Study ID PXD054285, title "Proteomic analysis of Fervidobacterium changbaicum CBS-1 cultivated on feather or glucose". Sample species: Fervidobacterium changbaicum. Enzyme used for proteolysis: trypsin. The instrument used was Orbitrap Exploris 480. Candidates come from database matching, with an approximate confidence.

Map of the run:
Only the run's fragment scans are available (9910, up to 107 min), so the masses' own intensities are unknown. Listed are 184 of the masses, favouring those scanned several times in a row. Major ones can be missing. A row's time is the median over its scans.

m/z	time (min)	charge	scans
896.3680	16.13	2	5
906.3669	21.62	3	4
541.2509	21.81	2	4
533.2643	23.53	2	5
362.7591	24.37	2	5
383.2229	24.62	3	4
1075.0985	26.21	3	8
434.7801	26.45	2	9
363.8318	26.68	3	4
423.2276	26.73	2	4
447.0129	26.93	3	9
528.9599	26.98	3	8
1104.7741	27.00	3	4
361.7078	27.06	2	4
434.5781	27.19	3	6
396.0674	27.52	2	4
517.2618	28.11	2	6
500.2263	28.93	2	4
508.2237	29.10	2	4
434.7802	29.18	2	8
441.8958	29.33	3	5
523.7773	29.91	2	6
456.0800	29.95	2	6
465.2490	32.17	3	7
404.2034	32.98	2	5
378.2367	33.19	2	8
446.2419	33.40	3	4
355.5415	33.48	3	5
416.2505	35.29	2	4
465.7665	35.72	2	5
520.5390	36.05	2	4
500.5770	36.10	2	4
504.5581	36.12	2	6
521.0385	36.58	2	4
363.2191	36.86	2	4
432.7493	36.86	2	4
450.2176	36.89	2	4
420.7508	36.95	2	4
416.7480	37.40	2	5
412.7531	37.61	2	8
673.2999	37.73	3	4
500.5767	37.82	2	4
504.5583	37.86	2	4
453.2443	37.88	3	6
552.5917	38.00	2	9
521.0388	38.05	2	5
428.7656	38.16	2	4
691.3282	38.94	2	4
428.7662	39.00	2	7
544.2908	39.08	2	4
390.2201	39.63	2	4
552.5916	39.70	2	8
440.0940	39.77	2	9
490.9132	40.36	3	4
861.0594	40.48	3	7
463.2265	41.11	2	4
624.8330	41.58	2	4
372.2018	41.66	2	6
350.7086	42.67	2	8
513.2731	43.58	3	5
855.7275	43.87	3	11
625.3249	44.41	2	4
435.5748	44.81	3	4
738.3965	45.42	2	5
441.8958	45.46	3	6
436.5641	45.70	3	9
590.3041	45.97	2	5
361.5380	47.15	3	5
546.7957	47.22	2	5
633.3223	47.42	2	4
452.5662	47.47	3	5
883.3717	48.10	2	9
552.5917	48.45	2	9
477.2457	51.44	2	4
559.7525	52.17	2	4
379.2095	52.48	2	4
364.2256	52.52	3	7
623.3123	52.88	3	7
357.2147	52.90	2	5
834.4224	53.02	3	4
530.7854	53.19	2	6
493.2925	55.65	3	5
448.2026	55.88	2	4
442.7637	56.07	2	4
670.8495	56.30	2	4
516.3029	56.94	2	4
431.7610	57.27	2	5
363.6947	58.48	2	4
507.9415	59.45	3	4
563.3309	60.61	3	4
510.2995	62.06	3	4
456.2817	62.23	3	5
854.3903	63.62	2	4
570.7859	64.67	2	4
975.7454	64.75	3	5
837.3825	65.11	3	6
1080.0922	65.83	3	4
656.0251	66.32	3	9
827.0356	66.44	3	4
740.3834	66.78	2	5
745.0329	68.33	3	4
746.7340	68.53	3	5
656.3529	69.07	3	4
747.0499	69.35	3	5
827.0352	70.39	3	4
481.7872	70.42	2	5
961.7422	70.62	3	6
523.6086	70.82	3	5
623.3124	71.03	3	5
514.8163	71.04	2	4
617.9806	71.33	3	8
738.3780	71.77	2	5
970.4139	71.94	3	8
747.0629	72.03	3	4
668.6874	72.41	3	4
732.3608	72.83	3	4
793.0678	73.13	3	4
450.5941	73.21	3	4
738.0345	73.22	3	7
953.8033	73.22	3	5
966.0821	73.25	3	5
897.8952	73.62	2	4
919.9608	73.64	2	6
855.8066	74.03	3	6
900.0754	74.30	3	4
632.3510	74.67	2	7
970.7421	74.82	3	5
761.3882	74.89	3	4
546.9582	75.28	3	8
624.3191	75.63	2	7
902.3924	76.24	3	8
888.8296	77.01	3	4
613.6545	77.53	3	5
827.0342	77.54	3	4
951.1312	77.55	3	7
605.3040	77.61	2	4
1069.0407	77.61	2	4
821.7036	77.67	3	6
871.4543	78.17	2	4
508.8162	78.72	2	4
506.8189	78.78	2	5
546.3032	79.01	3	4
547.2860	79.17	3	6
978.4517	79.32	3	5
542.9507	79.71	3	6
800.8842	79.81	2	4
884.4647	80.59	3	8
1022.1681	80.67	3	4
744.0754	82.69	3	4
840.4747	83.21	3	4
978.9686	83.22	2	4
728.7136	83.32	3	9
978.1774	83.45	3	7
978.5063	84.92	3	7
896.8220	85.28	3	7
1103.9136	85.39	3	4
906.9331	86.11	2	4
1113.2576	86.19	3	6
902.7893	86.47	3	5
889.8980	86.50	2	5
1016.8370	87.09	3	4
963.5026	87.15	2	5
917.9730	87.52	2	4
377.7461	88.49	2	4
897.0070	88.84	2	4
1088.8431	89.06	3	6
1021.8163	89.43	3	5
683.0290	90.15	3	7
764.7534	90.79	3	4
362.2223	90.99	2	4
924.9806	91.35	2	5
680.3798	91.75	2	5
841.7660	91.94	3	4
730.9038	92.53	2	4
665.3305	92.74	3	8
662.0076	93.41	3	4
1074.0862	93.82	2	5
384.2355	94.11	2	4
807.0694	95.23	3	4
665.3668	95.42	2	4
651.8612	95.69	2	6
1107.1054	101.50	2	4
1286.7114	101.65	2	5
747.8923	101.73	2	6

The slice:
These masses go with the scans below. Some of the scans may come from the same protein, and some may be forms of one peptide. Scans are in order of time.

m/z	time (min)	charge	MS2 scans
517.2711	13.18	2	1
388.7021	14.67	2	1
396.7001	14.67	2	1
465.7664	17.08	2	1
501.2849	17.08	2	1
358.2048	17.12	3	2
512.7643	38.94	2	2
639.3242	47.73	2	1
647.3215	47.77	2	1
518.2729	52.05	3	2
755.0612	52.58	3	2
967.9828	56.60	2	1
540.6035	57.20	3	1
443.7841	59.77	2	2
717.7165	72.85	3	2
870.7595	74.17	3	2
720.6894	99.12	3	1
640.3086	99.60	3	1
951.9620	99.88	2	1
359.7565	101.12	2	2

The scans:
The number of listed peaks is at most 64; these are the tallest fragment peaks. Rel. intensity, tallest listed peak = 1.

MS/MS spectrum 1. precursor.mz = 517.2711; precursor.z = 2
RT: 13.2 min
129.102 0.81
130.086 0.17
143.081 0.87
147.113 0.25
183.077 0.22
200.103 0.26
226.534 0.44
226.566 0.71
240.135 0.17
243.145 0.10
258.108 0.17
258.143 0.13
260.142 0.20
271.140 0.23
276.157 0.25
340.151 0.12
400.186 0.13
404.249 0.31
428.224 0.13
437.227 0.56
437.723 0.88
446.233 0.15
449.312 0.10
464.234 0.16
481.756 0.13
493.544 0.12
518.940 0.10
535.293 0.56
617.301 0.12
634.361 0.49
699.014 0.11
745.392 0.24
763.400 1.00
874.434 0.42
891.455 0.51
Peptide: AAQEVMKEK
Certainty: 0.99
From: BMP family ABC transporter substrate-binding protein (CBS1_08005, A0ABX5QT34)
Annotation:
129.102	y1-H2O
130.086	y1-NH3
143.081	b2
147.113	y1
200.103	internal-AQ
243.145	a3
258.108	internal-QE
258.143	y2-H2O
260.142	internal-MK
271.140	b3
276.157	y2
400.186	b4
404.249	y3
437.227	y7-H2O^2
437.723	y7-NH3^2
446.233	y7^2
481.756	y8^2
535.293	y4
634.361	y5
745.392	y6-H2O
763.400	y6
874.434	y7-NH3
891.455	y7

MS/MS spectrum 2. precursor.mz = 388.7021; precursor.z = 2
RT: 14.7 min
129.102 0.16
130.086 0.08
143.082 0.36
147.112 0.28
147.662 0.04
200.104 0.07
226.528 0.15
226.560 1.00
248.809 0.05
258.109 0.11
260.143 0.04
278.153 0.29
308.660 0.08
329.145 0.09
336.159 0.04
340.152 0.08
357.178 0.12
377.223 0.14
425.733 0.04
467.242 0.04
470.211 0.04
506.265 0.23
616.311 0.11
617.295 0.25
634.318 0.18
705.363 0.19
Against scan 1, the neutral mass is about 257.14 Da lighter. The peaks in common include scan 1's b2 and y1. Moved by the same mass: scan 1's y4 to 278.153 (y2 here), y5 to 377.223 (y3 here), y6 to 506.265 (y4 here), y7 to 634.318 (y5 here).
Peptide: AAQEVMK
Certainty: 0.99
From: BMP family ABC transporter substrate-binding protein (CBS1_08005, A0ABX5QT34)
Annotation:
129.102	y1-H2O
130.086	y1-NH3
143.082	b2
147.112	y1
200.104	internal-AQ
258.109	internal-QE
260.143	y2-H2O
278.153	y2
308.660	y5-H2O^2
329.145	internal-AQE
357.178	internal-QEV
377.223	y3
506.265	y4
616.311	y5-H2O
617.295	y5-NH3
634.318	y5
705.363	y6

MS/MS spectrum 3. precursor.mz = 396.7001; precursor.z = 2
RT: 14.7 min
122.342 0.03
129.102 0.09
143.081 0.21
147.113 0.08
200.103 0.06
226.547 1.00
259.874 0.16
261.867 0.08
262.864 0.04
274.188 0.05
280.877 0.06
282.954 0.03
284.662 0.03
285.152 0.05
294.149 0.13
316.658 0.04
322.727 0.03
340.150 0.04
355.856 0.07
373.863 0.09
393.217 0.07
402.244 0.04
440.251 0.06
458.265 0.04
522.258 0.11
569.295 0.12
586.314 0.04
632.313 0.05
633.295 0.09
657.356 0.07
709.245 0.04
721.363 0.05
Against scan 2, this peptide measures about 16.00 Da heavier. The peaks in common include scan 2's b2 and y1. Moved by the same mass: that scan's y2 to 294.149, y3 to 393.217, y4 to 522.258, y6 to 721.363.
Peptide: AAQEVM[+15.9949]K
Certainty: 0.99
From: BMP family ABC transporter substrate-binding protein (CBS1_08005, A0ABX5QT34)
Annotation:
129.102	y1-H2O
143.081	b2
147.113	y1
294.149	y2
316.658	y5-H2O^2
393.217	y3
458.265	y4-CH4SO
522.258	y4
632.313	y5-H2O
633.295	y5-NH3
657.356	y6-CH4SO
721.363	y6

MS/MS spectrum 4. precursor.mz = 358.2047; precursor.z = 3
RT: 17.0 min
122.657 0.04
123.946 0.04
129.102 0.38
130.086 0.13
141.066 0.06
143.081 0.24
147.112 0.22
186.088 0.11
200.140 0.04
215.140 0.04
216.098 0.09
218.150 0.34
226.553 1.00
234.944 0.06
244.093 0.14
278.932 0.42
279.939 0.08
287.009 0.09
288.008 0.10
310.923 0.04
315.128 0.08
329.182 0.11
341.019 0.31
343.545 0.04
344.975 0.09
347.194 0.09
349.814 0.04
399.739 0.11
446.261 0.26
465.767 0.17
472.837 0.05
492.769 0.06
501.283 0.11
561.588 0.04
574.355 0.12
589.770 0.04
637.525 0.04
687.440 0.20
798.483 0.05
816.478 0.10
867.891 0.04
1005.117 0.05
Peptide: AANELKVEAK
Certainty: 0.99
From: BMP family ABC transporter substrate-binding protein (CBS1_08005, A0ABX5QT34)
Annotation:
129.102	y1-H2O
130.086	y1-NH3
143.081	b2
147.112	y1
200.140	y2-H2O
218.150	y2
315.128	internal-ANE
329.182	y3-H2O
347.194	y3
399.739	y7-H2O^2
446.261	y4
465.767	y8^2
492.769	y9-NH3^2
501.283	y9^2
574.355	y5
687.440	y6
816.478	y7

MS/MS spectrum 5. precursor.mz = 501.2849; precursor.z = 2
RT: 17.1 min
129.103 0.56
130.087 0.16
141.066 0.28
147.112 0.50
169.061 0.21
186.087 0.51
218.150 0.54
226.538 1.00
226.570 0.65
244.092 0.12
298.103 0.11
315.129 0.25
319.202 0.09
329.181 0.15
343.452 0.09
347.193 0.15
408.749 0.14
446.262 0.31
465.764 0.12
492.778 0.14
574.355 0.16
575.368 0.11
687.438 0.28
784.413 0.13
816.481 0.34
Relative to scan 4, the neutral mass is about 71.04 Da lighter. Recurring here: scan 4's y1, y2, y3, y4, y5, y6, y7 and y8^2.
Peptide: ANELKVEAK
Certainty: 0.99
From: BMP family ABC transporter substrate-binding protein (CBS1_08005, A0ABX5QT34)
Annotation:
129.103	y1-H2O
130.087	y1-NH3
147.112	y1
169.061	b2-NH3
186.087	b2
218.150	y2
244.092	internal-NE
298.103	b3-NH3
315.129	b3
329.181	y3-H2O
347.193	y3
408.749	y7^2
446.262	y4
465.764	y8^2
492.778	p-NH3^2
574.355	y5
687.438	y6
784.413	b7
816.481	y7

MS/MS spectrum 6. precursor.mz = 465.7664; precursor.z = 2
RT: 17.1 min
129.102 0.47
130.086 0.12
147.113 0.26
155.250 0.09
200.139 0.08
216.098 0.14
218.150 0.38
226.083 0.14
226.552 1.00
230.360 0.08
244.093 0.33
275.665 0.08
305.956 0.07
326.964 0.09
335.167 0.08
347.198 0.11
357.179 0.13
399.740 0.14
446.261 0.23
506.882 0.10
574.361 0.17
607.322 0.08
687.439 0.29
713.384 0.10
Compared with scan 5, the neutral mass is about 71.04 Da lighter. Recurring here: scan 5's y1, y2, y4, y5 and y6. Moved by the same mass: scan 5's b3 to 244.093 (b2 here), b7 to 713.384 (b6 here).
Peptide: NELKVEAK
Certainty: 0.99
From: BMP family ABC transporter substrate-binding protein (CBS1_08005, A0ABX5QT34)
Annotation:
129.102	y1-H2O
130.086	y1-NH3
147.113	y1
200.139	y2-H2O
216.098	a2
218.150	y2
226.083	b2-H2O
244.093	b2
357.179	b3
399.740	y7-H2O^2
446.261	y4
574.361	y5
687.439	y6
713.384	b6

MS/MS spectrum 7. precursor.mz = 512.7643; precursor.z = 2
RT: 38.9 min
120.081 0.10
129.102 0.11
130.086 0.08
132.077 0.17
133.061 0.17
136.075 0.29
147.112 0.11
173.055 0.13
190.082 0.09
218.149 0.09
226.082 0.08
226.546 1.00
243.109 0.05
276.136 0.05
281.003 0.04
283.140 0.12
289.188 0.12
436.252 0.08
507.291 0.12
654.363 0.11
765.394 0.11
Peptide: NQQFAFAAK
Certainty: 0.99
From: Branched-chain amino acid ABC transporter substrate-binding protein (CBS1_05025, A0ABX5QS27)
Annotation:
120.081	imm F
129.102	y1-H2O
130.086	y1-NH3
147.112	y1
218.149	y2
226.082	b2-NH3
243.109	b2
289.188	y3
436.252	y4
507.291	y5
654.363	y6
765.394	y7-NH3

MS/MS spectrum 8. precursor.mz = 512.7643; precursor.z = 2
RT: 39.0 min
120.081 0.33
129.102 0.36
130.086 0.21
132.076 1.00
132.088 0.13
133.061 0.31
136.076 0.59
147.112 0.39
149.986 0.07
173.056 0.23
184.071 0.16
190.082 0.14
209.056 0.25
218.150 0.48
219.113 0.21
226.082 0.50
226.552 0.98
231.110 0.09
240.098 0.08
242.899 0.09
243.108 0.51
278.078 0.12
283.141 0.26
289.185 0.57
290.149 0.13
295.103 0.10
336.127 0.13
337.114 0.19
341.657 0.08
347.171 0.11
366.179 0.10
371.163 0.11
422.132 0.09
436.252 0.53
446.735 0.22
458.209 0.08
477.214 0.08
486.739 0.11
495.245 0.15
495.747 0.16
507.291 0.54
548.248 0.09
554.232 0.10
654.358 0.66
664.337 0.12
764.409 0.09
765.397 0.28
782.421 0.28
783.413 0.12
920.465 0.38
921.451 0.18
Same precursor as scan 7 and at about the same time. Shared peaks include that scan's b2, y1, y2, y3, y4, y5 and y6.
Peptide: NQQFAFAAK
Certainty: 0.99
From: Branched-chain amino acid ABC transporter substrate-binding protein (CBS1_05025, A0ABX5QS27)
Annotation:
120.081	imm F
129.102	y1-H2O
130.086	y1-NH3
147.112	y1
218.150	y2
219.113	internal-FA
226.082	b2-NH3
243.108	b2
289.185	y3
290.149	internal-AFA
347.171	internal-QFA
366.179	internal-FAF
371.163	b3
436.252	y4
507.291	y5
654.358	y6
765.397	y7-NH3
782.421	y7

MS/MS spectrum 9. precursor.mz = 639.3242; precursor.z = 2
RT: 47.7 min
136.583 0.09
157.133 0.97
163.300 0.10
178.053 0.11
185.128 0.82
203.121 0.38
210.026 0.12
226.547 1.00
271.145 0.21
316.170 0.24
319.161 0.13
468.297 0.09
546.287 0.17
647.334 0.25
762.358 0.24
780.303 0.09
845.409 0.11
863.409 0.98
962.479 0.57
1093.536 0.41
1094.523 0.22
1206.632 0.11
Peptide: AIMVTDTGGLGDK
Certainty: 0.99
From: BMP family ABC transporter substrate-binding protein (CBS1_08005, A0ABX5QT34)
Annotation:
157.133	a2
185.128	b2
316.170	b3
319.161	y3
546.287	y6
647.334	y7
762.358	y8
845.409	y9-H2O
863.409	y9
962.479	y10

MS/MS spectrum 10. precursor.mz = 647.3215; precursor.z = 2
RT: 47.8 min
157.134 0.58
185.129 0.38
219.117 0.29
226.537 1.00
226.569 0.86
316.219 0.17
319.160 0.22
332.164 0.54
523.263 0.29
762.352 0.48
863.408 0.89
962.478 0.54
Relative to scan 9, the neutral mass is about 15.99 Da heavier. The peaks in common include that scan's b2, y3, y8, y9 and y10. Moved by the same mass: scan 9's b3 to 332.164.
Peptide: AIM[+15.9949]VTDTGGLGDK
Certainty: 0.90
From: BMP family ABC transporter substrate-binding protein (CBS1_08005, A0ABX5QT34)
Annotation:
157.134	a2
185.129	b2
319.160	y3
332.164	b3
762.352	y8
863.408	y9
962.478	y10

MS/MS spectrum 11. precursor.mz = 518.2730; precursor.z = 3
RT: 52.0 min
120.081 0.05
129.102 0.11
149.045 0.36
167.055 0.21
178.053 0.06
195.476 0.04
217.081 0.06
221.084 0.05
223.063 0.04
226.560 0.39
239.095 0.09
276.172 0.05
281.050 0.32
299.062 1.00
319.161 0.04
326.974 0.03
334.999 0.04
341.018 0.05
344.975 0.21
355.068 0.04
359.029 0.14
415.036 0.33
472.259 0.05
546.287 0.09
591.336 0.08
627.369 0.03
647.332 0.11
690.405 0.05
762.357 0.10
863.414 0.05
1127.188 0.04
Compared with scan 9, this peptide measures about 275.16 Da heavier. Recurring here: that scan's y3, y6, y7, y8 and y9. Moved by the same mass: scan 9's b3 to 591.336 (b5 here).
Peptide: FKAIMVTDTGGLGDK
Certainty: 0.90
From: BMP family ABC transporter substrate-binding protein (CBS1_08005, A0ABX5QT34)
Annotation:
120.081	imm F
129.102	y1-H2O
276.172	b2
319.161	y3
546.287	y6
591.336	b5
647.332	y7
690.405	b6
762.357	y8
863.414	y9

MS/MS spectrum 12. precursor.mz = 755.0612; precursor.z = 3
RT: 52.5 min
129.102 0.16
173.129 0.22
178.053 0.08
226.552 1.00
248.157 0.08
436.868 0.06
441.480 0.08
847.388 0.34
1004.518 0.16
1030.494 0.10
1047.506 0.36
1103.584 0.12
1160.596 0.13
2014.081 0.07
Peptide: SIKNFQGATGVISIDQNGNATK
Certainty: 0.60
Close rivals: something else 0.40
From: Branched-chain amino acid ABC transporter substrate-binding protein (CBS1_05025, A0ABX5QS27), if the peptide is right
Annotation:
129.102	y1-H2O
173.129	a2
248.157	y2
847.388	y8
1004.518	b10
1030.494	y10-NH3
1047.506	y10
1103.584	b11
1160.596	y11

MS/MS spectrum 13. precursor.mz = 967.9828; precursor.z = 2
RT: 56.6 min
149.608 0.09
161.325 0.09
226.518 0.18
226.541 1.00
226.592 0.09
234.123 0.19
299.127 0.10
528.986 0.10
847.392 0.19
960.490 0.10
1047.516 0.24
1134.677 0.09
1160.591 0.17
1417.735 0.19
Peptide: NFQGATGVISIDQNGNATK
Certainty: 0.90
From: Branched-chain amino acid ABC transporter substrate-binding protein (CBS1_05025, A0ABX5QS27)
Annotation:
234.123	a2
847.392	y8
960.490	y9
1047.516	y10
1160.591	y11
1417.735	y14

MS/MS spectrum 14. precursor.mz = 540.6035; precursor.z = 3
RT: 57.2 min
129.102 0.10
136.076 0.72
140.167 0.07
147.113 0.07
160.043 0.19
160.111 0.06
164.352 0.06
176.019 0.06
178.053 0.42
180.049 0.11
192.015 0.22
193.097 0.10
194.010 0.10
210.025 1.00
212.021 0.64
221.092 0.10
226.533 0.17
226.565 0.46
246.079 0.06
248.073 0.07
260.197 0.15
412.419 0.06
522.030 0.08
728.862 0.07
Peptide: YGYEAGIKAYEDLK
Certainty: 0.90
From: BMP family ABC transporter substrate-binding protein (CBS1_08005, A0ABX5QT34)
Annotation:
129.102	y1-H2O
136.076	imm Y
147.113	y1
193.097	a2
221.092	b2
260.197	y2
728.862	y13^2

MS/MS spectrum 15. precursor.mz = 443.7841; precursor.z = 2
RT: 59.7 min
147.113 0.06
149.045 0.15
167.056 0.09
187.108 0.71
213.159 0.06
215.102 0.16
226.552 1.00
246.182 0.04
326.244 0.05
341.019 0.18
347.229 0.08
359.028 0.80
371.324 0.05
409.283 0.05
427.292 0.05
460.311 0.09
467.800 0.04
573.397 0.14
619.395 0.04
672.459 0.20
Peptide: DVVILTVK
Certainty: 0.99
From: Branched-chain amino acid ABC transporter substrate-binding protein (CBS1_05025, A0ABX5QS27)
Annotation:
147.113	y1
187.108	a2
215.102	b2
246.182	y2
326.244	internal-VIL
347.229	y3
427.292	internal-VILT
460.311	y4
573.397	y5
672.459	y6

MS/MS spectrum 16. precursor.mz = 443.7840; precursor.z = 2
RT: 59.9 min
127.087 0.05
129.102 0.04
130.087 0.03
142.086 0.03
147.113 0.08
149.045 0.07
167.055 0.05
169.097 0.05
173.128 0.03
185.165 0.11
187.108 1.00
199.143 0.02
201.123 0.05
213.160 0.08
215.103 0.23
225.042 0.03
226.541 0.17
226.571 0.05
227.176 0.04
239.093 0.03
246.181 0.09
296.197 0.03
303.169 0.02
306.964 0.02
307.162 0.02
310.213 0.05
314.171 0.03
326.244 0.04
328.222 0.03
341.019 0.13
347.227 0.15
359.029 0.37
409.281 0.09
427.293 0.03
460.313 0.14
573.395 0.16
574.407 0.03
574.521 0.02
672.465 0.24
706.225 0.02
Same precursor as scan 15 and at about the same time. Recurring here: scan 15's b2, y1, y2, y3, y4, y5 and y6.
Peptide: DVVILTVK
Certainty: 0.99
From: Branched-chain amino acid ABC transporter substrate-binding protein (CBS1_05025, A0ABX5QS27)
Annotation:
129.102	y1-H2O
130.087	y1-NH3
147.113	y1
173.128	internal-TV-CO
185.165	internal-VI-CO
187.108	a2
199.143	internal-VV
201.123	internal-TV
213.160	internal-VI
215.103	b2
227.176	internal-IL
246.181	y2
314.171	b3
326.244	internal-VIL
328.222	y6-NH3^2
347.227	y3
427.293	internal-VILT
460.313	y4
573.395	y5
672.465	y6

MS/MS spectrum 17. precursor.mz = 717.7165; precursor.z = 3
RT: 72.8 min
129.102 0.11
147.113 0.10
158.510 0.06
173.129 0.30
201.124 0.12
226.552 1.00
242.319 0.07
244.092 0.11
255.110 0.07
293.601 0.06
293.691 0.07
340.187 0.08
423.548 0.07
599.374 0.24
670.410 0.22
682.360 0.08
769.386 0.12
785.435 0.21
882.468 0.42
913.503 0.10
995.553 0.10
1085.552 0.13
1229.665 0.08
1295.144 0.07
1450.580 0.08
Peptide: SLGYKGYILAGDGADAPELIK
Certainty: 0.99
From: Branched-chain amino acid ABC transporter substrate-binding protein (CBS1_05025, A0ABX5QS27)
Annotation:
129.102	y1-H2O
147.113	y1
173.129	a2
201.124	b2
244.092	internal-AGD
340.187	internal-PEL
599.374	y5
670.410	y6
769.386	b7
785.435	y7
882.468	b8
913.503	y9
995.553	b9
1085.552	y11

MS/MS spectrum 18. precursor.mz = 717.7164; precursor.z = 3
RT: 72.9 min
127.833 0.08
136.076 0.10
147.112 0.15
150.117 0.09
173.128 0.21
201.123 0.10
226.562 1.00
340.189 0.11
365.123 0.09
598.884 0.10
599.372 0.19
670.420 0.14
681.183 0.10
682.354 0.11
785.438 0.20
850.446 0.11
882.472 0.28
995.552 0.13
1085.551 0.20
Same precursor as scan 17 and at about the same time. The peaks in common include scan 17's b2, b8, b9, y1, y5, y6, y7 and y11.
Peptide: SLGYKGYILAGDGADAPELIK
Certainty: 0.90
From: Branched-chain amino acid ABC transporter substrate-binding protein (CBS1_05025, A0ABX5QS27)
Annotation:
136.076	imm Y
147.112	y1
173.128	a2
201.123	b2
340.189	internal-PEL
599.372	y5
670.420	y6
785.438	y7
882.472	b8
995.552	b9
1085.551	y11

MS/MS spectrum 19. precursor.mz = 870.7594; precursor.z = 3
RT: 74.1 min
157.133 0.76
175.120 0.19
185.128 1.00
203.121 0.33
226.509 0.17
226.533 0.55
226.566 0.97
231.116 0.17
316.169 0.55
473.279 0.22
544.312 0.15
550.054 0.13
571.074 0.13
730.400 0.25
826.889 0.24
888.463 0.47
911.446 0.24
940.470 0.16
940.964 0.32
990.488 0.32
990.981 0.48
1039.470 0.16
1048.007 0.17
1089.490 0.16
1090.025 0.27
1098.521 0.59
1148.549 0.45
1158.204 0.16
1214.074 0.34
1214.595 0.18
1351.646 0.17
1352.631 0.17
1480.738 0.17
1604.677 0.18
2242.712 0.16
Peptide: AIMVTDTGGLGDKSFNDGTWAGIQR
Certainty: 0.99
From: BMP family ABC transporter substrate-binding protein (CBS1_08005, A0ABX5QT34)
Annotation:
157.133	a2
175.120	y1
185.128	b2
203.121	internal-MV-CO
231.116	internal-MV
316.169	b3
473.279	y4
544.312	y5
730.400	y6
888.463	y8
911.446	y17^2
990.488	y19^2
990.981	y19^2+i
1039.470	y20-NH3^2
1048.007	y20^2
1089.490	b22-NH3^2
1090.025	y21-NH3^2
1098.521	y21^2
1351.646	y12

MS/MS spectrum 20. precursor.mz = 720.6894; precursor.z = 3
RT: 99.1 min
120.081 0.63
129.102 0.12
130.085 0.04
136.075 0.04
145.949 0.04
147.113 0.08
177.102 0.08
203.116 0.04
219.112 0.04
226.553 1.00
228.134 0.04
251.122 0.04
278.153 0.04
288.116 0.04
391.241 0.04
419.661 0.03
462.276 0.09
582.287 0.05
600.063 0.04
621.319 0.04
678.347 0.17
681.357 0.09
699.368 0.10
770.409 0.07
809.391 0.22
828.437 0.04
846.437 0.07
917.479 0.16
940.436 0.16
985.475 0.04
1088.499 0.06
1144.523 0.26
Peptide: EKDGGIVFAVGFMMTDALMK
Certainty: 0.99
From: BMP family ABC transporter substrate-binding protein (CBS1_08005, A0ABX5QT34)
Annotation:
120.081	imm F
129.102	y1-H2O
130.085	y1-NH3
147.113	y1
219.112	internal-FA
228.134	internal-GGI
278.153	y2
391.241	y3
462.276	y4
582.287	b6-H2O
678.347	y6
681.357	b7-H2O
699.368	b7
809.391	y7
828.437	b8-H2O
846.437	b8
917.479	b9
940.436	y8
1144.523	y10

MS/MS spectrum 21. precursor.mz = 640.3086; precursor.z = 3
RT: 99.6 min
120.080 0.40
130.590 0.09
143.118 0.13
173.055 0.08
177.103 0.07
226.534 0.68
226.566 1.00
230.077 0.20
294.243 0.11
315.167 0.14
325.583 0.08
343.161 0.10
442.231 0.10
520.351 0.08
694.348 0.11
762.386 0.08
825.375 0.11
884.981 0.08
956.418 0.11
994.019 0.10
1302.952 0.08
Peptide: DGGIVFAVGFMMTDALM[+15.9949]K
Certainty: 0.75
Close rivals: DGGIVFAVGFMM[+15.9949]TDALMK 0.10; something else 0.15
The doubt is over which residue is modified.
From: BMP family ABC transporter substrate-binding protein (CBS1_08005, A0ABX5QT34)
Annotation (top candidate):
120.080	imm F
173.055	b2
230.077	b3
315.167	a4
343.161	b4
442.231	b5
694.348	y6
825.375	y7
956.418	y8

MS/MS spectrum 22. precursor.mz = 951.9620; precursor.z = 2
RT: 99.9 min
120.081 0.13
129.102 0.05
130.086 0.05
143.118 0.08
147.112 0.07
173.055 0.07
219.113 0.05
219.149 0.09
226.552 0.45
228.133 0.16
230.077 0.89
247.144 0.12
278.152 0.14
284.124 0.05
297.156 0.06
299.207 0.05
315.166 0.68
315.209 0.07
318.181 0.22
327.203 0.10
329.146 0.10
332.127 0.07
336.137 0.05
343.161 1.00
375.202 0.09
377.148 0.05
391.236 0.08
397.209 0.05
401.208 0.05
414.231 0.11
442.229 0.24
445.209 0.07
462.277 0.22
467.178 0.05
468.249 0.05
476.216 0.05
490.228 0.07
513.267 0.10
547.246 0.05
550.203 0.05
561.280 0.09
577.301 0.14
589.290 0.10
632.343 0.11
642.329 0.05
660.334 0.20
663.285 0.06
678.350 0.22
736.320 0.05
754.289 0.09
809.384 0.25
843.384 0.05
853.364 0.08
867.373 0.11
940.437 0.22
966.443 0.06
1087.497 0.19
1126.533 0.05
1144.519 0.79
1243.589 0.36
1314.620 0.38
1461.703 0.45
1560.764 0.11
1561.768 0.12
Against scan 20, this peptide measures about 257.14 Da lighter. The peaks in common include that scan's y1, y2, y3, y4, y6, y7, y8 and y10. Shifted by that mass: that scan's b7 to 442.229 (b5 here), b8 to 589.290 (b6 here), b9 to 660.334 (b7 here).
Peptide: DGGIVFAVGFMMTDALMK
Certainty: 0.99
From: BMP family ABC transporter substrate-binding protein (CBS1_08005, A0ABX5QT34)
Annotation:
120.081	imm F
129.102	y1-H2O
130.086	y1-NH3
147.112	y1
173.055	b2
219.113	internal-FA
219.149	internal-VF-CO
228.133	internal-GGI
230.077	b3
247.144	internal-VF
278.152	y2
315.166	a4
318.181	internal-VFA
327.203	internal-GGIV
336.137	internal-GFM
343.161	b4
375.202	internal-FAVG
391.236	y3
414.231	a5
442.229	b5
462.277	y4
467.178	internal-GFMM
577.301	y5
589.290	b6
632.343	a7
642.329	b7-H2O
660.334	b7
678.350	y6
809.384	y7
940.437	y8
1087.497	y9
1144.519	y10
1243.589	y11
1314.620	y12
1461.703	y13
1560.764	y14
1561.768	y14+i

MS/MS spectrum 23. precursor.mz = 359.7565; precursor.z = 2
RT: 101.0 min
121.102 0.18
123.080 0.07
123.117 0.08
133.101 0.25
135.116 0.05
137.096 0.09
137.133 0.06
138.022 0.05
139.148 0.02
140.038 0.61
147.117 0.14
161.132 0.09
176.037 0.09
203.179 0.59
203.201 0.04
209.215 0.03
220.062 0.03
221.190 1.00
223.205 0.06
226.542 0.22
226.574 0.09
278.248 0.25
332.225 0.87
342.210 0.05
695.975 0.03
Peptide: unknown

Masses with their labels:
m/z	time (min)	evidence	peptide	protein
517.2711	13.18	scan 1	AAQEVMKEK	BMP family ABC transporter substrate-binding protein (A0ABX5QT34)
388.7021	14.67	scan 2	AAQEVMK	BMP family ABC transporter substrate-binding protein (A0ABX5QT34)
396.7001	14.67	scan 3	AAQEVM[+15.9949]K	BMP family ABC transporter substrate-binding protein (A0ABX5QT34)
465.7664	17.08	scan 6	NELKVEAK	BMP family ABC transporter substrate-binding protein (A0ABX5QT34)
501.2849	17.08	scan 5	ANELKVEAK	BMP family ABC transporter substrate-binding protein (A0ABX5QT34)
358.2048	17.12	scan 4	AANELKVEAK	BMP family ABC transporter substrate-binding protein (A0ABX5QT34)
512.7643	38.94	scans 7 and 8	NQQFAFAAK	Branched-chain amino acid ABC transporter substrate-binding protein (A0ABX5QS27)
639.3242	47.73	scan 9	AIMVTDTGGLGDK	BMP family ABC transporter substrate-binding protein (A0ABX5QT34)
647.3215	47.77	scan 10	AIM[+15.9949]VTDTGGLGDK	BMP family ABC transporter substrate-binding protein (A0ABX5QT34)
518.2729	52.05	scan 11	FKAIMVTDTGGLGDK	BMP family ABC transporter substrate-binding protein (A0ABX5QT34)
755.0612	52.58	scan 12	SIKNFQGATGVISIDQNGNATK (uncertain)	Branched-chain amino acid ABC transporter substrate-binding protein (A0ABX5QS27), if the peptide is right
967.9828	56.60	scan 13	NFQGATGVISIDQNGNATK	Branched-chain amino acid ABC transporter substrate-binding protein (A0ABX5QS27)
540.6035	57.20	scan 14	YGYEAGIKAYEDLK	BMP family ABC transporter substrate-binding protein (A0ABX5QT34)
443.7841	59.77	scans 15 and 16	DVVILTVK	Branched-chain amino acid ABC transporter substrate-binding protein (A0ABX5QS27)
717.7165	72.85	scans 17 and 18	SLGYKGYILAGDGADAPELIK	Branched-chain amino acid ABC transporter substrate-binding protein (A0ABX5QS27)
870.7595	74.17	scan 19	AIMVTDTGGLGDKSFNDGTWAGIQR	BMP family ABC transporter substrate-binding protein (A0ABX5QT34)
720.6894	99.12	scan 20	EKDGGIVFAVGFMMTDALMK	BMP family ABC transporter substrate-binding protein (A0ABX5QT34)
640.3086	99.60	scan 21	DGGIVFAVGFMMTDALM[+15.9949]K (site uncertain)	BMP family ABC transporter substrate-binding protein (A0ABX5QT34)
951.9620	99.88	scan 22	DGGIVFAVGFMMTDALMK	BMP family ABC transporter substrate-binding protein (A0ABX5QT34)
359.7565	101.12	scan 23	unlabelled	-

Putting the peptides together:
- Scans 1, 2, 3, 4, 5, 6, 9, 10, 11, 14, 19, 20, 21 and 22: 11 peptides of BMP family ABC transporter substrate-binding protein (CBS1_08005, A0ABX5QT34). These scans cover residues 20-56, 73-99 and 167-180 of its 367 residues.
- Scans 7, 8, 13, 15, 16, 17 and 18: 4 peptides of Branched-chain amino acid ABC transporter substrate-binding protein (CBS1_05025, A0ABX5QS27). These scans cover residues 232-252 and 330-365 of its 372 residues. Scan 12 may belong here too.